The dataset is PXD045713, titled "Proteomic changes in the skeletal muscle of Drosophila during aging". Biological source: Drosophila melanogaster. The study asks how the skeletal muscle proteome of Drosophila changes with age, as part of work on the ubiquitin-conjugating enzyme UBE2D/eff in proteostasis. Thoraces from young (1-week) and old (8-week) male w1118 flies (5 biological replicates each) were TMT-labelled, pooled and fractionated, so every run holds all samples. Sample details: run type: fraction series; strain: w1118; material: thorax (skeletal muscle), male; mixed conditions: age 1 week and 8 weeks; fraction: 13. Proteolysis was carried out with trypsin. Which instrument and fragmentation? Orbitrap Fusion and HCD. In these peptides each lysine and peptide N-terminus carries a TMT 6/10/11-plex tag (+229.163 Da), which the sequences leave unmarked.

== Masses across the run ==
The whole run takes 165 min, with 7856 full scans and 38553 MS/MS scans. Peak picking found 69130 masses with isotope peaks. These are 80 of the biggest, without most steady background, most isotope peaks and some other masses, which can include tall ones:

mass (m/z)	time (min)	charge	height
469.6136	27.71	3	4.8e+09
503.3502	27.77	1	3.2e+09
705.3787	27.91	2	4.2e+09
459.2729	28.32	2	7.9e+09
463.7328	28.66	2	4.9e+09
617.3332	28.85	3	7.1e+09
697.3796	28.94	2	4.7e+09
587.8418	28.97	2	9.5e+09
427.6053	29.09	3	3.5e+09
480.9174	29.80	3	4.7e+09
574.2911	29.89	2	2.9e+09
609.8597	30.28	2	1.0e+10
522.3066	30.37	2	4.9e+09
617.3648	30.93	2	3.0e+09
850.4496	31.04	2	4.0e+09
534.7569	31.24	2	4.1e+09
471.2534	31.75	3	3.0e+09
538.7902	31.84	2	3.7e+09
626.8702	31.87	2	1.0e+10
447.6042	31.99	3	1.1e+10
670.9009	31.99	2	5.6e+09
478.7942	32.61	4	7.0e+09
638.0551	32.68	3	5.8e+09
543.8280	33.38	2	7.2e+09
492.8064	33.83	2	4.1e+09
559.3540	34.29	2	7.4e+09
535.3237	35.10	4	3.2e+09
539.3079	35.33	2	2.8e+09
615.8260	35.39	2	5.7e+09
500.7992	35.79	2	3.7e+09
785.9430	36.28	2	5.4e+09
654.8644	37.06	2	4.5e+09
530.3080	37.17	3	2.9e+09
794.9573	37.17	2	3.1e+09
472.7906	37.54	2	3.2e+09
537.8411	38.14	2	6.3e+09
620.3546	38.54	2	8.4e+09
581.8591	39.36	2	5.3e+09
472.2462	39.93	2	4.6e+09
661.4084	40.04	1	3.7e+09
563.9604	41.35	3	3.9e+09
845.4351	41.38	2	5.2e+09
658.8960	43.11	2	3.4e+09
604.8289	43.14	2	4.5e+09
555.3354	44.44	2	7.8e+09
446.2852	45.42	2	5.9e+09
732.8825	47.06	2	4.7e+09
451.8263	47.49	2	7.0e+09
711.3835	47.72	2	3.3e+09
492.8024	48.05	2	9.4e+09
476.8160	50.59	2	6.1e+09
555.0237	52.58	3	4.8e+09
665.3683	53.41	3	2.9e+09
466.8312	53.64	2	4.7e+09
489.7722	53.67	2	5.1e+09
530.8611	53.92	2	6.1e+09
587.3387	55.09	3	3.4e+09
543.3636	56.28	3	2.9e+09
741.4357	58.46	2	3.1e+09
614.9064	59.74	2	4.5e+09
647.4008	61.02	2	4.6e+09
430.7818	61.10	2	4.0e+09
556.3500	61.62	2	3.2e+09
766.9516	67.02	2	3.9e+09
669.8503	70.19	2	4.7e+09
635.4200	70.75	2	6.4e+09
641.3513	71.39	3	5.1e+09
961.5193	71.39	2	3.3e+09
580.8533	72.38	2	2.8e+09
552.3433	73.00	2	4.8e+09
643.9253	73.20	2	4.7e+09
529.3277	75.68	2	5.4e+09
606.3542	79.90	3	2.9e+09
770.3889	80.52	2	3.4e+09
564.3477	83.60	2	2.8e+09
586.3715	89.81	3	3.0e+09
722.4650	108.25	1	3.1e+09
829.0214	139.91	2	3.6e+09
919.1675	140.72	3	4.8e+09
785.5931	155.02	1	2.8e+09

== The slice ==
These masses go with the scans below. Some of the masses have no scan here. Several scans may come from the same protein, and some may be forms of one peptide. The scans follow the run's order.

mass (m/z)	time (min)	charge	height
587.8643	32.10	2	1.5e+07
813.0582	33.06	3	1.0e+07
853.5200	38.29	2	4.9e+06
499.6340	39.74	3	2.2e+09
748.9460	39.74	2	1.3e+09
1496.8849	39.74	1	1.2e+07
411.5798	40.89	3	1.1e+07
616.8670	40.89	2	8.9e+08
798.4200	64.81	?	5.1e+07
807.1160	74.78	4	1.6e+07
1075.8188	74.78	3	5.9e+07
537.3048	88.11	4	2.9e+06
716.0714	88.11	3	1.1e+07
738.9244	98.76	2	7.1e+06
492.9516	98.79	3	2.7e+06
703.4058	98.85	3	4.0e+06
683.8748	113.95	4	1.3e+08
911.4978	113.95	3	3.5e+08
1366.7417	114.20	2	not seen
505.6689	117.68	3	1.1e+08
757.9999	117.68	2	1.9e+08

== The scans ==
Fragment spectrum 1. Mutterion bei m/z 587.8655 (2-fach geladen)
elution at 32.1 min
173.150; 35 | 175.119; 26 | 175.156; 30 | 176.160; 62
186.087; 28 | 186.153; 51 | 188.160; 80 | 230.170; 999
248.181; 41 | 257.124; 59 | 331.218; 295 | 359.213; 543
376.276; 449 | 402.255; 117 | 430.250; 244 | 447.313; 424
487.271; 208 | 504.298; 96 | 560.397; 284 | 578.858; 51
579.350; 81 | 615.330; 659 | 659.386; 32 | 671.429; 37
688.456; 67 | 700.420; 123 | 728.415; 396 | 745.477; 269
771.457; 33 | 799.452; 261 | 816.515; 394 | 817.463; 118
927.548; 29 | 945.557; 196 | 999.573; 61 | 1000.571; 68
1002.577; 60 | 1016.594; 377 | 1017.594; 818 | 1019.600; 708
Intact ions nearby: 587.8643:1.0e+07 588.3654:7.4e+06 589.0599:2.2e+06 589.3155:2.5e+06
ID: EAGQLAK
Confidence: 0.99
Also possible: none in contention
Annotated peaks:
376.276 → y1
447.313 → y2
560.397 → y3
688.456 → y4
745.477 → y5
816.515 → y6
359.213 → b1
430.250 → b2
487.271 → b3
615.330 → b4
728.415 → b5
799.452 → b6
671.429 → y4-17
331.218 → a1
402.255 → a2
700.420 → a5
771.457 → a6
578.858 → precursor-18^2
579.350 → precursor-17^2
186.087 → int(GQ)
257.124 → int(AGQ)
230.170 → cleaved tag

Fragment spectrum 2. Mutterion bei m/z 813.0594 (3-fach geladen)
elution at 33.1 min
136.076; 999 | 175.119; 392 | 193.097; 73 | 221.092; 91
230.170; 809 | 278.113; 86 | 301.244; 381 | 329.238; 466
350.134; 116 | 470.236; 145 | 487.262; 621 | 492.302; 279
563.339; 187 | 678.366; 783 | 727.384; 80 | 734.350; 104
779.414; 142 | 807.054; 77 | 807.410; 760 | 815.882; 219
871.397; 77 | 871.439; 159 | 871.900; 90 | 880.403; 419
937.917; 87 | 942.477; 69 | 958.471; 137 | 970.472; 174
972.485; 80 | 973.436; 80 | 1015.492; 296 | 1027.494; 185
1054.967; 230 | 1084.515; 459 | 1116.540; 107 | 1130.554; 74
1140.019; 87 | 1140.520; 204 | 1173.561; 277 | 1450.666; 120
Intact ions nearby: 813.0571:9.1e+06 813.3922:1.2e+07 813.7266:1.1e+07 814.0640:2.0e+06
ID: VYADEYGGYGTGSGSTRPSQR
Confidence: 0.99
Also possible: none in contention
Annotated peaks:
175.119 → y1
487.262 → y4
734.350 → y15^2
815.882 → y16^2
880.403 → y17^2
937.917 → y18^2
973.436 → y19^2
1054.967 → y20^2
329.238 → b1
492.302 → b2
563.339 → b3
678.366 → b4
807.410 → b5
970.472 → b6
1027.494 → b7
1084.515 → b8
470.236 → y4-17
727.384 → y6-17
871.439 → y8-17
958.471 → y9-17
1015.492 → y10-17
1116.540 → y11-17
1173.561 → y12-17
1450.666 → y15-17
871.397 → y17-18^2
301.244 → a1
779.414 → a5
942.477 → a6
807.054 → precursor-18^3
193.097 → int(YG-28)
221.092 → int(YG)
278.113 → int(YGG)
350.134 → int(YAD)
136.076 → imm(Y)
230.170 → cleaved tag
871.900 → y17-18^2 13C

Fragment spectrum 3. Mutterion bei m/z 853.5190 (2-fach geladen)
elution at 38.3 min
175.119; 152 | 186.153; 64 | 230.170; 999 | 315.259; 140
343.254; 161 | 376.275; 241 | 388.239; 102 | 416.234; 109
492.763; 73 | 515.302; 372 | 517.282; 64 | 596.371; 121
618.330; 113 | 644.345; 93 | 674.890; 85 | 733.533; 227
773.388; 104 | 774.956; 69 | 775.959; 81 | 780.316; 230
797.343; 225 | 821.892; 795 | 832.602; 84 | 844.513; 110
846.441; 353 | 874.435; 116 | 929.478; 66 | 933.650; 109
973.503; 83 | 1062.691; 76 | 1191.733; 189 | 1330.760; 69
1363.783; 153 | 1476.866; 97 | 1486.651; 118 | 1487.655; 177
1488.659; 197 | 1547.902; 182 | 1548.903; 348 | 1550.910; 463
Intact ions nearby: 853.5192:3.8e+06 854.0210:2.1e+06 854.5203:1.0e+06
ID: GDLTEVEKK
Confidence: 0.25
Also possible: something else (0.75)
Annotated peaks:
376.275 → y1
733.533 → y2
1191.733 → y6
596.371 → y6^2
515.302 → b3
973.503 → b7
1330.760 → b8
844.513 → precursor-18^2
230.170 → cleaved tag

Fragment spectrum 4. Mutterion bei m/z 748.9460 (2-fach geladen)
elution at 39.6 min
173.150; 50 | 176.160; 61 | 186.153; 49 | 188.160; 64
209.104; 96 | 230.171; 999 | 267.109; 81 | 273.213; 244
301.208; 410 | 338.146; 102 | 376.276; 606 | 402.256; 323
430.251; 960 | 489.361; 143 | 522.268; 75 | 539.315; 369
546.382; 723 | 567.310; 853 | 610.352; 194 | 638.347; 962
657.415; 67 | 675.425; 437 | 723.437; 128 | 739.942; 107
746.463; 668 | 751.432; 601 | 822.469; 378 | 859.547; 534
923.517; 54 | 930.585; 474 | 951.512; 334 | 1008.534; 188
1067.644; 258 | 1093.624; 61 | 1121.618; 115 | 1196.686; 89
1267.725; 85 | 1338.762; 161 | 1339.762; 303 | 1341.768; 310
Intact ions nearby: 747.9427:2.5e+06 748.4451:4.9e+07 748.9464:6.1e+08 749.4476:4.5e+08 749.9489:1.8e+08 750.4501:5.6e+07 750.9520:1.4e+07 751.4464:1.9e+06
ID: AEHALAEGLK
Confidence: 0.99
Also possible: none in contention
Annotated peaks:
376.276 → y1
489.361 → y2
546.382 → y3
675.425 → y4
746.463 → y5
859.547 → y6
930.585 → y7
1067.644 → y8
1196.686 → y9
301.208 → b1
430.251 → b2
567.310 → b3
638.347 → b4
751.432 → b5
822.469 → b6
951.512 → b7
1008.534 → b8
1121.618 → b9
657.415 → y4-18
273.213 → a1
402.256 → a2
539.315 → a3
610.352 → a4
723.437 → a5
923.517 → a7
1093.624 → a9
739.942 → precursor-18^2
209.104 → int(HA)
267.109 → int(EH)
338.146 → int(EHA)
230.171 → cleaved tag

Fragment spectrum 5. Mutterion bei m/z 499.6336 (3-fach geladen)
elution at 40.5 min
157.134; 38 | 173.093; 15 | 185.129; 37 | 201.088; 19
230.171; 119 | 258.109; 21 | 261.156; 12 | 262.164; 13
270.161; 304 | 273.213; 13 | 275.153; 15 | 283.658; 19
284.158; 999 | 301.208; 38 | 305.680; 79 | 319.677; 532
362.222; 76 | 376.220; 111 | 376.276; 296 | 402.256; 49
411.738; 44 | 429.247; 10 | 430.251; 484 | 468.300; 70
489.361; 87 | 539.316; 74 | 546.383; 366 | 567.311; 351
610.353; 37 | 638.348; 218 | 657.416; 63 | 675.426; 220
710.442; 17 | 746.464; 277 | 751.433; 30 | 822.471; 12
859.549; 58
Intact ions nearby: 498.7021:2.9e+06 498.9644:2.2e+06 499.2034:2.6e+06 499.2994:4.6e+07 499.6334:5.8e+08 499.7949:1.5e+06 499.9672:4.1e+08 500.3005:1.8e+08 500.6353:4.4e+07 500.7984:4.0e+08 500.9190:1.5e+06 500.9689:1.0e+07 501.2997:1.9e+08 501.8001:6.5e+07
The same neutral mass as scan 4, in a different charge state. Shared peaks include scan 4's b5, b6, y1, y2, y3, y4, y5 and y6.
ID: AEHALAEGLK
Confidence: 0.99
Also possible: none in contention
Annotated peaks:
376.276 → y1
489.361 → y2
546.383 → y3
675.426 → y4
746.464 → y5
859.549 → y6
301.208 → b1
430.251 → b2
567.311 → b3
284.158 → b3^2
638.348 → b4
319.677 → b4^2
751.433 → b5
376.220 → b5^2
822.471 → b6
411.738 → b6^2
657.416 → y4-18
275.153 → b3-18^2
273.213 → a1
402.256 → a2
539.316 → a3
610.353 → a4
157.134 → int(AL-28)
173.093 → int(AE-28)
185.129 → int(AL)
201.088 → int(AE)
258.109 → int(AEG)
230.171 → cleaved tag

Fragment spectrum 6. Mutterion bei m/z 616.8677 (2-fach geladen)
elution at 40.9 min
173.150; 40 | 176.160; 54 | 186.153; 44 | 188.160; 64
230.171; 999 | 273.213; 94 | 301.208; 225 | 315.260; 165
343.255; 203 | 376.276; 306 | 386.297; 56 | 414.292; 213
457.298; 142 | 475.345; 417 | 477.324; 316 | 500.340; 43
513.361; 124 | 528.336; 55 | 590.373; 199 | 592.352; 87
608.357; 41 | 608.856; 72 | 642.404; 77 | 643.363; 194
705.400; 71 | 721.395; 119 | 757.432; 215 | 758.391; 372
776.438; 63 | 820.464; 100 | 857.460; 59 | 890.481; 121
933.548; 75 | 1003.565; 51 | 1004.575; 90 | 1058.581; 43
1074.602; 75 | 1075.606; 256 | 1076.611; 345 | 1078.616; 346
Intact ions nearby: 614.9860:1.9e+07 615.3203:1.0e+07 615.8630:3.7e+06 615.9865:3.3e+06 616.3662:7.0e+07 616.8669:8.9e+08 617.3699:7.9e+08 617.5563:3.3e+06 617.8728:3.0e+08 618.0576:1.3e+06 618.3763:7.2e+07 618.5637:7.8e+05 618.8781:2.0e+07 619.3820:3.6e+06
ID: LNADDVK
Confidence: 0.99
Also possible: none in contention
Annotated peaks:
376.276 → y1
475.345 → y2
590.373 → y3
705.400 → y4
776.438 → y5
890.481 → y6
343.255 → b1
457.298 → b2
528.336 → b3
643.363 → b4
758.391 → b5
857.460 → b6
315.260 → a1
500.340 → a3
608.357 → precursor-17^2
230.171 → cleaved tag
Looks chimeric with: ALVEDTK (2+), giving b2 414.292, y2 477.324, b3 513.361, y3 592.352, b4 642.404, y4 721.395, b5 757.432, y5 820.464, y6 933.548

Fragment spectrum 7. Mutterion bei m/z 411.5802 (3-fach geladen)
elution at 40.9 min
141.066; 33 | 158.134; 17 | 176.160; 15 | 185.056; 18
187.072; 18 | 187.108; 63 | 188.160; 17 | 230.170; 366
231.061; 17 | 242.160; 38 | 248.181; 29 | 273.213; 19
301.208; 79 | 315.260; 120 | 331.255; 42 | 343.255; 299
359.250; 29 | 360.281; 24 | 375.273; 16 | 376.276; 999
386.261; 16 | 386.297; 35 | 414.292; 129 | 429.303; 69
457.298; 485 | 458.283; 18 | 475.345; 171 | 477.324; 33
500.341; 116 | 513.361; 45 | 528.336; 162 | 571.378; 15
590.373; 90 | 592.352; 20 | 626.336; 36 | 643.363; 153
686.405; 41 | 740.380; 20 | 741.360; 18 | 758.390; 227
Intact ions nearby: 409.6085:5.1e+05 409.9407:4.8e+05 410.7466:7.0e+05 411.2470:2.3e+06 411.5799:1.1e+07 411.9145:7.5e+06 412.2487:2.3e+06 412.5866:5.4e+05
The same neutral mass as scan 6, at another charge and at about the same time. The peaks in common include that scan's b1, b2, b3, b4, b5, y1, y2 and y3.
ID: LNADDVK
Confidence: 0.99
Also possible: none in contention
Annotated peaks:
376.276 → y1
475.345 → y2
590.373 → y3
343.255 → b1
457.298 → b2
528.336 → b3
643.363 → b4
758.390 → b5
359.250 → y1-17
626.336 → b4-17
740.380 → b5-18
741.360 → b5-17
315.260 → a1
429.303 → a2
500.341 → a3
187.072 → int(AD)
231.061 → int(DD)
230.170 → cleaved tag

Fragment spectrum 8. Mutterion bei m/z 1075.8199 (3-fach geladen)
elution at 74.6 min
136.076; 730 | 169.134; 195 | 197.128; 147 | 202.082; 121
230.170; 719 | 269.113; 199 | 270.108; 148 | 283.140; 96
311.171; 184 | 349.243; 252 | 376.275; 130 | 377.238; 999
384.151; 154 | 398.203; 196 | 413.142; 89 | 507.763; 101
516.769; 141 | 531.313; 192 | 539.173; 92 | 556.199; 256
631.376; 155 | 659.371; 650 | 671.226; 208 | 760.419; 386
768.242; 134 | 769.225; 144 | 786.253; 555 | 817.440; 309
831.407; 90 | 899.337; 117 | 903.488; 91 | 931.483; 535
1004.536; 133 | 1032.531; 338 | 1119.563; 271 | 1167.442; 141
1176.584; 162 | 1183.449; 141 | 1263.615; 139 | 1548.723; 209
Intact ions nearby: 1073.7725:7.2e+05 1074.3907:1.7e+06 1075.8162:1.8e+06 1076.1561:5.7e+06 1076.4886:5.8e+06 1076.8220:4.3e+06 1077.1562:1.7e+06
ID: FPGQTGNTSGSGNNLPVNSPGDNGDDDLYS
Confidence: 0.90
Also possible: none in contention
Annotated peaks:
269.113 → y2
1167.442 → y11
377.238 → b1
531.313 → b3
659.371 → b4
760.419 → b5
817.440 → b6
931.483 → b7
1032.531 → b8
1119.563 → b9
1176.584 → b10
1263.615 → b11
1548.723 → b14
349.243 → a1
631.376 → a4
903.488 → a7
1004.536 → a8
169.134 → int(PV-28)
197.128 → int(PV)
202.082 → int(NS)
270.108 → int(PGD)
283.140 → int(PGQ)
311.171 → int(PVN)
384.151 → int(PGDN)
398.203 → int(PVNS)
556.199 → int(PGDNGD)
136.076 → imm(Y)
230.170 → cleaved tag

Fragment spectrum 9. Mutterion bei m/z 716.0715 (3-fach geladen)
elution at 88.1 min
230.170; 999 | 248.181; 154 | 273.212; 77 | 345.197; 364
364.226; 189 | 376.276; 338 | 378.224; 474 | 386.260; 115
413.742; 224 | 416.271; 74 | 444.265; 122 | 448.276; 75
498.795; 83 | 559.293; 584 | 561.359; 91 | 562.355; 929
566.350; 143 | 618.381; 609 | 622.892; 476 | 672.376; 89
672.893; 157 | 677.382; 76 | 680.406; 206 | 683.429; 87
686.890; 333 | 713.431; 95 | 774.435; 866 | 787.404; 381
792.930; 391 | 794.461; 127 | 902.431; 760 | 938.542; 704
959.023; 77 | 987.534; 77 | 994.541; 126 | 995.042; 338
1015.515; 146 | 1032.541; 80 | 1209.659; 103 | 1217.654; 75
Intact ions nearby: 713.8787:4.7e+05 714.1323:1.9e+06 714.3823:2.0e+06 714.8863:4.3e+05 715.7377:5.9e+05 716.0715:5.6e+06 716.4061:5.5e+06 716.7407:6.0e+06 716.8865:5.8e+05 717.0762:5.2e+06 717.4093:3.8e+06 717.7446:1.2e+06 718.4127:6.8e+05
ID: DVDLDDIKPDWK
Confidence: 0.99
Also possible: none in contention
Annotated peaks:
376.276 → y1
562.355 → y2
677.382 → y3
774.435 → y4
566.350 → y5^2
622.892 → y6^2
680.406 → y7^2
794.461 → y9^2
345.197 → b1
444.265 → b2
559.293 → b3
672.376 → b4
787.404 → b5
902.431 → b6
1015.515 → b7
686.890 → b8^2
792.930 → b10^2
416.271 → a2
683.429 → int(DIKP)
230.170 → cleaved tag

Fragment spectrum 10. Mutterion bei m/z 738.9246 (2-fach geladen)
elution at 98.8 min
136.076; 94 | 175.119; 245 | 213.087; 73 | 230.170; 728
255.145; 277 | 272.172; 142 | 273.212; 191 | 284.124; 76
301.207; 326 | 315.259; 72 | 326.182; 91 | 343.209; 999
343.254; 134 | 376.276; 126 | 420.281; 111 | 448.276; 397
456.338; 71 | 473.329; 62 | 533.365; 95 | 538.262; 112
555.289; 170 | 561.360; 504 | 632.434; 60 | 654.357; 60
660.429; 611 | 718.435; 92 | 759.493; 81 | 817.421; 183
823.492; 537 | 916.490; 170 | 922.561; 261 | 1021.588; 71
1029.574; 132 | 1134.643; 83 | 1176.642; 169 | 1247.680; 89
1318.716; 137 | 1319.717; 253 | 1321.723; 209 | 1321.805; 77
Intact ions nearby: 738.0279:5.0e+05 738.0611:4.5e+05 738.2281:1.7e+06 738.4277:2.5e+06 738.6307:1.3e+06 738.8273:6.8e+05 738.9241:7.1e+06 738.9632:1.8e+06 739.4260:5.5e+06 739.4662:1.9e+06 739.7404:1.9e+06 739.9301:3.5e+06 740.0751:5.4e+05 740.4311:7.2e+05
ID: AFLVYVPDAPR
Confidence: 0.99
Also possible: none in contention
Annotated peaks:
175.119 → y1
272.172 → y2
343.209 → y3
555.289 → y5
654.357 → y6
817.421 → y7
916.490 → y8
1029.574 → y9
1176.642 → y10
301.207 → b1
448.276 → b2
561.360 → b3
660.429 → b4
823.492 → b5
922.561 → b6
1134.643 → b8
255.145 → y2-17
326.182 → y3-17
538.262 → y5-17
273.212 → a1
420.281 → a2
533.365 → a3
632.434 → a4
213.087 → int(PD)
284.124 → int(PDA)
136.076 → imm(Y)
230.170 → cleaved tag

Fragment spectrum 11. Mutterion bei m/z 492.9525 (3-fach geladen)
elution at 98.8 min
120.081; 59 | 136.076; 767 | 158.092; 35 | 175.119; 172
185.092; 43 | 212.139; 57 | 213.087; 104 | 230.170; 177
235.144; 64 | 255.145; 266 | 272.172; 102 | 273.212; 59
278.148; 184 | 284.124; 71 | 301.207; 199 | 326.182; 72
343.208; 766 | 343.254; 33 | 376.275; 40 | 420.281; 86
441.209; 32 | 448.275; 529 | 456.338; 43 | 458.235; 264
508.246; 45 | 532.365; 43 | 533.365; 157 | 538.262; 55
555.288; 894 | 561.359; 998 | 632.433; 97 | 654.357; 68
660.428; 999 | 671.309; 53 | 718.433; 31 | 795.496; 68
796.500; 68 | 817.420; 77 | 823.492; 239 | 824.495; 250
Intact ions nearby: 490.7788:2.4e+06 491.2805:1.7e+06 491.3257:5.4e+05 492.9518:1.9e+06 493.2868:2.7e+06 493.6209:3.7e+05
The same neutral mass as scan 10, at another charge and at about the same time. Shared peaks include that scan's b4, b5, y1, y2, y3, y5, y6 and y7.
ID: AFLVYVPDAPR
Confidence: 0.99
Also possible: none in contention
Annotated peaks:
175.119 → y1
272.172 → y2
343.208 → y3
458.235 → y4
555.288 → y5
278.148 → y5^2
654.357 → y6
817.420 → y7
301.207 → b1
448.275 → b2
561.359 → b3
660.428 → b4
823.492 → b5
158.092 → y1-17
255.145 → y2-17
326.182 → y3-17
441.209 → y4-17
538.262 → y5-17
273.212 → a1
420.281 → a2
533.365 → a3
632.433 → a4
795.496 → a5
185.092 → int(PD-28)
213.087 → int(PD)
284.124 → int(PDA)
120.081 → imm(F)
136.076 → imm(Y)
230.170 → cleaved tag
796.500 → a5 13C
824.495 → b5 13C

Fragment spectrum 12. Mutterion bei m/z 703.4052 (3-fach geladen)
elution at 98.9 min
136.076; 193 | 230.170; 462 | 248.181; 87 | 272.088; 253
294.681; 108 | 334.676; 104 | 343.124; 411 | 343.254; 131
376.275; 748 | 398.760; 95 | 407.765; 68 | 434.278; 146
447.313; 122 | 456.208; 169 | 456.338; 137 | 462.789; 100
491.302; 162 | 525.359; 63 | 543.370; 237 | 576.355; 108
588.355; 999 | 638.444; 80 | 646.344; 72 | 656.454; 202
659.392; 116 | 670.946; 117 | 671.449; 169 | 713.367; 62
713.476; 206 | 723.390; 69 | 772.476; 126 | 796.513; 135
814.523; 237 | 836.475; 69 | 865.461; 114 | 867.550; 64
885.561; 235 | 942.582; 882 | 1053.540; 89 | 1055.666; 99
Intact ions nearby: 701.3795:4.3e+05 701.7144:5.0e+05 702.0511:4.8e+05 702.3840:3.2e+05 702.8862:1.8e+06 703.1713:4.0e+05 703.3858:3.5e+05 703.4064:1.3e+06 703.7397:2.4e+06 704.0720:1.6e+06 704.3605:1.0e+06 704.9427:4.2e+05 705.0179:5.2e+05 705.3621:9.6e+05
ID: ILSIGTAGISTYNPDK
Confidence: 0.99
Also possible: none in contention
Annotated peaks:
376.275 → y1
491.302 → y2
588.355 → y3
294.681 → y3^2
865.461 → y5
1053.540 → y7
343.254 → b1
456.338 → b2
543.370 → b3
656.454 → b4
713.476 → b5
814.523 → b6
885.561 → b7
942.582 → b8
1055.666 → b9
525.359 → b3-18
638.444 → b4-18
796.513 → b6-18
867.550 → b7-18
136.076 → imm(Y)
230.170 → cleaved tag

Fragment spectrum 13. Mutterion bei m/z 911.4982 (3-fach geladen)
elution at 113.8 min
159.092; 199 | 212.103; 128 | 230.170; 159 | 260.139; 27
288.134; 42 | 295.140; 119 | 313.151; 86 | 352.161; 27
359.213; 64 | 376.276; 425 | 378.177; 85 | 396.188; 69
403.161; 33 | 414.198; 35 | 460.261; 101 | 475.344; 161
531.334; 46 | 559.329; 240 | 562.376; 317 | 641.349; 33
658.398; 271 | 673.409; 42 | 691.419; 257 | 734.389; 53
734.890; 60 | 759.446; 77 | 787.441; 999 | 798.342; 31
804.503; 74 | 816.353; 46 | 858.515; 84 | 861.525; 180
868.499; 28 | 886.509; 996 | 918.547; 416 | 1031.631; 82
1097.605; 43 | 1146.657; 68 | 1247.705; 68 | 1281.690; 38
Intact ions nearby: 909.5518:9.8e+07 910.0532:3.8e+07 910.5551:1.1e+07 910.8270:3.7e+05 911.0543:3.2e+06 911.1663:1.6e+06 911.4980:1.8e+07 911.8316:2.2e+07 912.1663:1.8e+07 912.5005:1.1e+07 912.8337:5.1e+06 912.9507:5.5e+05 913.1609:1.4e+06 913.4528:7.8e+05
ID: ETVVEVPNTTWTDIGGLESVK
Confidence: 0.99
Also possible: none in contention
Annotated peaks:
376.276 → y1
475.344 → y2
562.376 → y3
691.419 → y4
804.503 → y5
861.525 → y6
918.547 → y7
1031.631 → y8
1146.657 → y9
1247.705 → y10
359.213 → b1
460.261 → b2
559.329 → b3
658.398 → b4
787.441 → b5
886.509 → b6
1097.605 → b8
673.409 → y4-18
868.499 → b6-18
1281.690 → b10-18
531.334 → a3
759.446 → a5
858.515 → a6
212.103 → int(PN)
260.139 → int(TW-28)
288.134 → int(TW)
295.140 → int(PNT-18)
313.151 → int(PNT)
403.161 → int(WTD)
414.198 → int(PNTT)
159.092 → imm(W)
230.170 → cleaved tag

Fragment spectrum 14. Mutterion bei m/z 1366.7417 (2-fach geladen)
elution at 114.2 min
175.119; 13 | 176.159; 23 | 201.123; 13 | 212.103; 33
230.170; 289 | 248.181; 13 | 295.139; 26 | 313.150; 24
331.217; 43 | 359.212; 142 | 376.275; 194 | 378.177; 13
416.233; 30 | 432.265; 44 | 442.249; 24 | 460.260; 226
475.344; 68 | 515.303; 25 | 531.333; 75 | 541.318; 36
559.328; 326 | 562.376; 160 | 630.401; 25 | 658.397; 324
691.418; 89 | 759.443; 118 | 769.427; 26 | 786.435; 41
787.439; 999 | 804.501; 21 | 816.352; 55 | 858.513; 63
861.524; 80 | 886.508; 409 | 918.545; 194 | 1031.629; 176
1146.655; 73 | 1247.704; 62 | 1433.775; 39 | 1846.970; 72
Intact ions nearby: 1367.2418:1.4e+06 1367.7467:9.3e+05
Same neutral mass as scan 13, at another charge and at about the same time. Recurring here: that scan's y3, y4, y5, y6, y7, y8, y9 and y10.
ID: ETVVEVPNTTWTDIGGLESVK
Confidence: 0.99
Also possible: none in contention
Annotated peaks:
376.275 → y1
475.344 → y2
562.376 → y3
691.418 → y4
804.501 → y5
861.524 → y6
918.545 → y7
1031.629 → y8
1146.655 → y9
1247.704 → y10
1433.775 → y11
1846.970 → y15
359.212 → b1
460.260 → b2
559.328 → b3
658.397 → b4
787.439 → b5
886.508 → b6
442.249 → b2-18
541.318 → b3-18
769.427 → b5-18
331.217 → a1
432.265 → a2
531.333 → a3
630.401 → a4
759.443 → a5
858.513 → a6
201.123 → int(TV)
212.103 → int(PN)
295.139 → int(PNT-18)
313.150 → int(PNT)
230.170 → cleaved tag

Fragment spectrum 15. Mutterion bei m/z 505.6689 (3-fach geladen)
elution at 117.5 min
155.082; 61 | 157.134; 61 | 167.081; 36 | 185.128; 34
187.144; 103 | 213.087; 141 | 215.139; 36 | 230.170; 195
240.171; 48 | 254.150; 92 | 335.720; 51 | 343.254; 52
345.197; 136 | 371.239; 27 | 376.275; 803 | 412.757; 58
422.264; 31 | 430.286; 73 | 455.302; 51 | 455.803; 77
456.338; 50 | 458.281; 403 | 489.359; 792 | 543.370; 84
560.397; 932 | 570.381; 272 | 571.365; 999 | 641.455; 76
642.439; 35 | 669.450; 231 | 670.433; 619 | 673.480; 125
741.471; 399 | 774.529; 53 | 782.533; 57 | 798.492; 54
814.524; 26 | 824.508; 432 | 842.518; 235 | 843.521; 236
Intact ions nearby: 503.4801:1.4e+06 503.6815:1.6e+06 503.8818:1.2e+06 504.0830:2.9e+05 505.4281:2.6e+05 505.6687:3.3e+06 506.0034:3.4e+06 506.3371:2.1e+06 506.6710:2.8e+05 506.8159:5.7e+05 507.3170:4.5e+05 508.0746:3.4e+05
ID: DLIVATIALK
Confidence: 0.99
Also possible: none in contention
Annotated peaks:
376.275 → y1
489.359 → y2
560.397 → y3
673.480 → y4
774.529 → y5
345.197 → b1
458.281 → b2
571.365 → b3
670.433 → b4
741.471 → b5
842.518 → b6
824.508 → b6-18
430.286 → a2
543.370 → a3
642.439 → a4
814.524 → a6
157.134 → int(IA-28)
185.128 → int(IA)
187.144 → int(TI-28)
215.139 → int(TI)
230.170 → cleaved tag
843.521 → b6 13C

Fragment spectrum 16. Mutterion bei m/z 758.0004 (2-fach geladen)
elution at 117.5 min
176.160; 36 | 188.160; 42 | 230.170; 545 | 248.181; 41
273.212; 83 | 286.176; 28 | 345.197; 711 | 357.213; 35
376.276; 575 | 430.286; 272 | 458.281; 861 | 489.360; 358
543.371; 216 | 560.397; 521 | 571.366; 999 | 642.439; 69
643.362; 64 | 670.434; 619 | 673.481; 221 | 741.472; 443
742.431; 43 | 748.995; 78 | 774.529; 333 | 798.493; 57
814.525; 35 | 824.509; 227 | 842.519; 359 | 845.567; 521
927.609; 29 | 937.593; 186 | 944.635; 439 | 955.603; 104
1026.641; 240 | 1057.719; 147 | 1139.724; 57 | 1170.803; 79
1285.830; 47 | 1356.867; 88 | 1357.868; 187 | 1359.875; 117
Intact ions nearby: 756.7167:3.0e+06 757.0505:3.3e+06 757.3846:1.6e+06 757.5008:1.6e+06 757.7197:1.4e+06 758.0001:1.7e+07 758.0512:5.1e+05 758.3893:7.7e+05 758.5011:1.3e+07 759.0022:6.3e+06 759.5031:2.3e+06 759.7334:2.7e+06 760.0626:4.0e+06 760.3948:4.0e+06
Same neutral mass as scan 15, in a different charge state and at about the same time. The peaks in common include scan 15's b4, b5, b6, y1, y2, y3, y4 and y5.
ID: DLIVATIALK
Confidence: 0.99
Also possible: none in contention
Annotated peaks:
376.276 → y1
489.360 → y2
560.397 → y3
673.481 → y4
774.529 → y5
845.567 → y6
944.635 → y7
1057.719 → y8
1170.803 → y9
345.197 → b1
458.281 → b2
571.366 → b3
670.434 → b4
741.472 → b5
842.519 → b6
955.603 → b7
1026.641 → b8
1139.724 → b9
927.609 → y7-17
824.509 → b6-18
937.593 → b7-18
430.286 → a2
543.371 → a3
642.439 → a4
814.525 → a6
748.995 → precursor-18^2
286.176 → int(ATI)
357.213 → int(ATIA)
230.170 → cleaved tag

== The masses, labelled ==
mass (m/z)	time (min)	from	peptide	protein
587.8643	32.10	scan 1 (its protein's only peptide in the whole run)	EAGQLAK	CG15717-PA (Q9VYG8) (rests on one peptide)
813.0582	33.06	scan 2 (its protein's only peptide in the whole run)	VYADEYGGYGTGSGSTRPSQR	HnRNP-K (rests on one peptide)
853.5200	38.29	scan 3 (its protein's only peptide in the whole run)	GDLTEVEKK (only a guess)	E(z), if the peptide is right (rests on one peptide)
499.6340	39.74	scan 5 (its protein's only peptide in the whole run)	AEHALAEGLK	Tpi (rests on one peptide)
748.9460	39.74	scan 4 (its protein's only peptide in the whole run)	AEHALAEGLK	Tpi (rests on one peptide)
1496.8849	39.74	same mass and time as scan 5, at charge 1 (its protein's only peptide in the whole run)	AEHALAEGLK	Tpi (rests on one peptide)
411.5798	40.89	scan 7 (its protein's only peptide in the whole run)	LNADDVK	RpS13 (rests on one peptide)
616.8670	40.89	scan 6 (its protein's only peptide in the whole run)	LNADDVK	RpS13 (rests on one peptide)
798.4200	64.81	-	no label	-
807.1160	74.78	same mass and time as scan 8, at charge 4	FPGQTGNTSGSGNNLPVNSPGDNGDDDLYS	TER94
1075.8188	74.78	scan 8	FPGQTGNTSGSGNNLPVNSPGDNGDDDLYS	TER94
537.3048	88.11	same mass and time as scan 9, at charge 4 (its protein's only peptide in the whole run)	DVDLDDIKPDWK	ArgRS-m (rests on one peptide)
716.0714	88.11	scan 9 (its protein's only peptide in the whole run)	DVDLDDIKPDWK	ArgRS-m (rests on one peptide)
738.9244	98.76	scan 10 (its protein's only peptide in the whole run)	AFLVYVPDAPR	Uncharacterized protein, isoform G (A8DYM8) (rests on one peptide)
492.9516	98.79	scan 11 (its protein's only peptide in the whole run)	AFLVYVPDAPR	Uncharacterized protein, isoform G (A8DYM8) (rests on one peptide)
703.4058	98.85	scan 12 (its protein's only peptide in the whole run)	ILSIGTAGISTYNPDK	Rme-8 (rests on one peptide)
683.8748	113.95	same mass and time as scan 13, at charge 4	ETVVEVPNTTWTDIGGLESVK	TER94
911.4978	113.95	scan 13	ETVVEVPNTTWTDIGGLESVK	TER94
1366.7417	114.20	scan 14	ETVVEVPNTTWTDIGGLESVK	TER94
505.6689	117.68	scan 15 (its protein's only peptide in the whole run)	DLIVATIALK	Bifunctional purine biosynthesis protein ATIC (Q9VC18) (rests on one peptide)
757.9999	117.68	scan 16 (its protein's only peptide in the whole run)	DLIVATIALK	Bifunctional purine biosynthesis protein ATIC (Q9VC18) (rests on one peptide)

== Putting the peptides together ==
- Scans 8, 13 and 14: 2 peptides of Transitional endoplasmic reticulum ATPase TER94 (TER94, Q7KN62). These scans cover residues 463-483 and 772-801 of its 801 residues.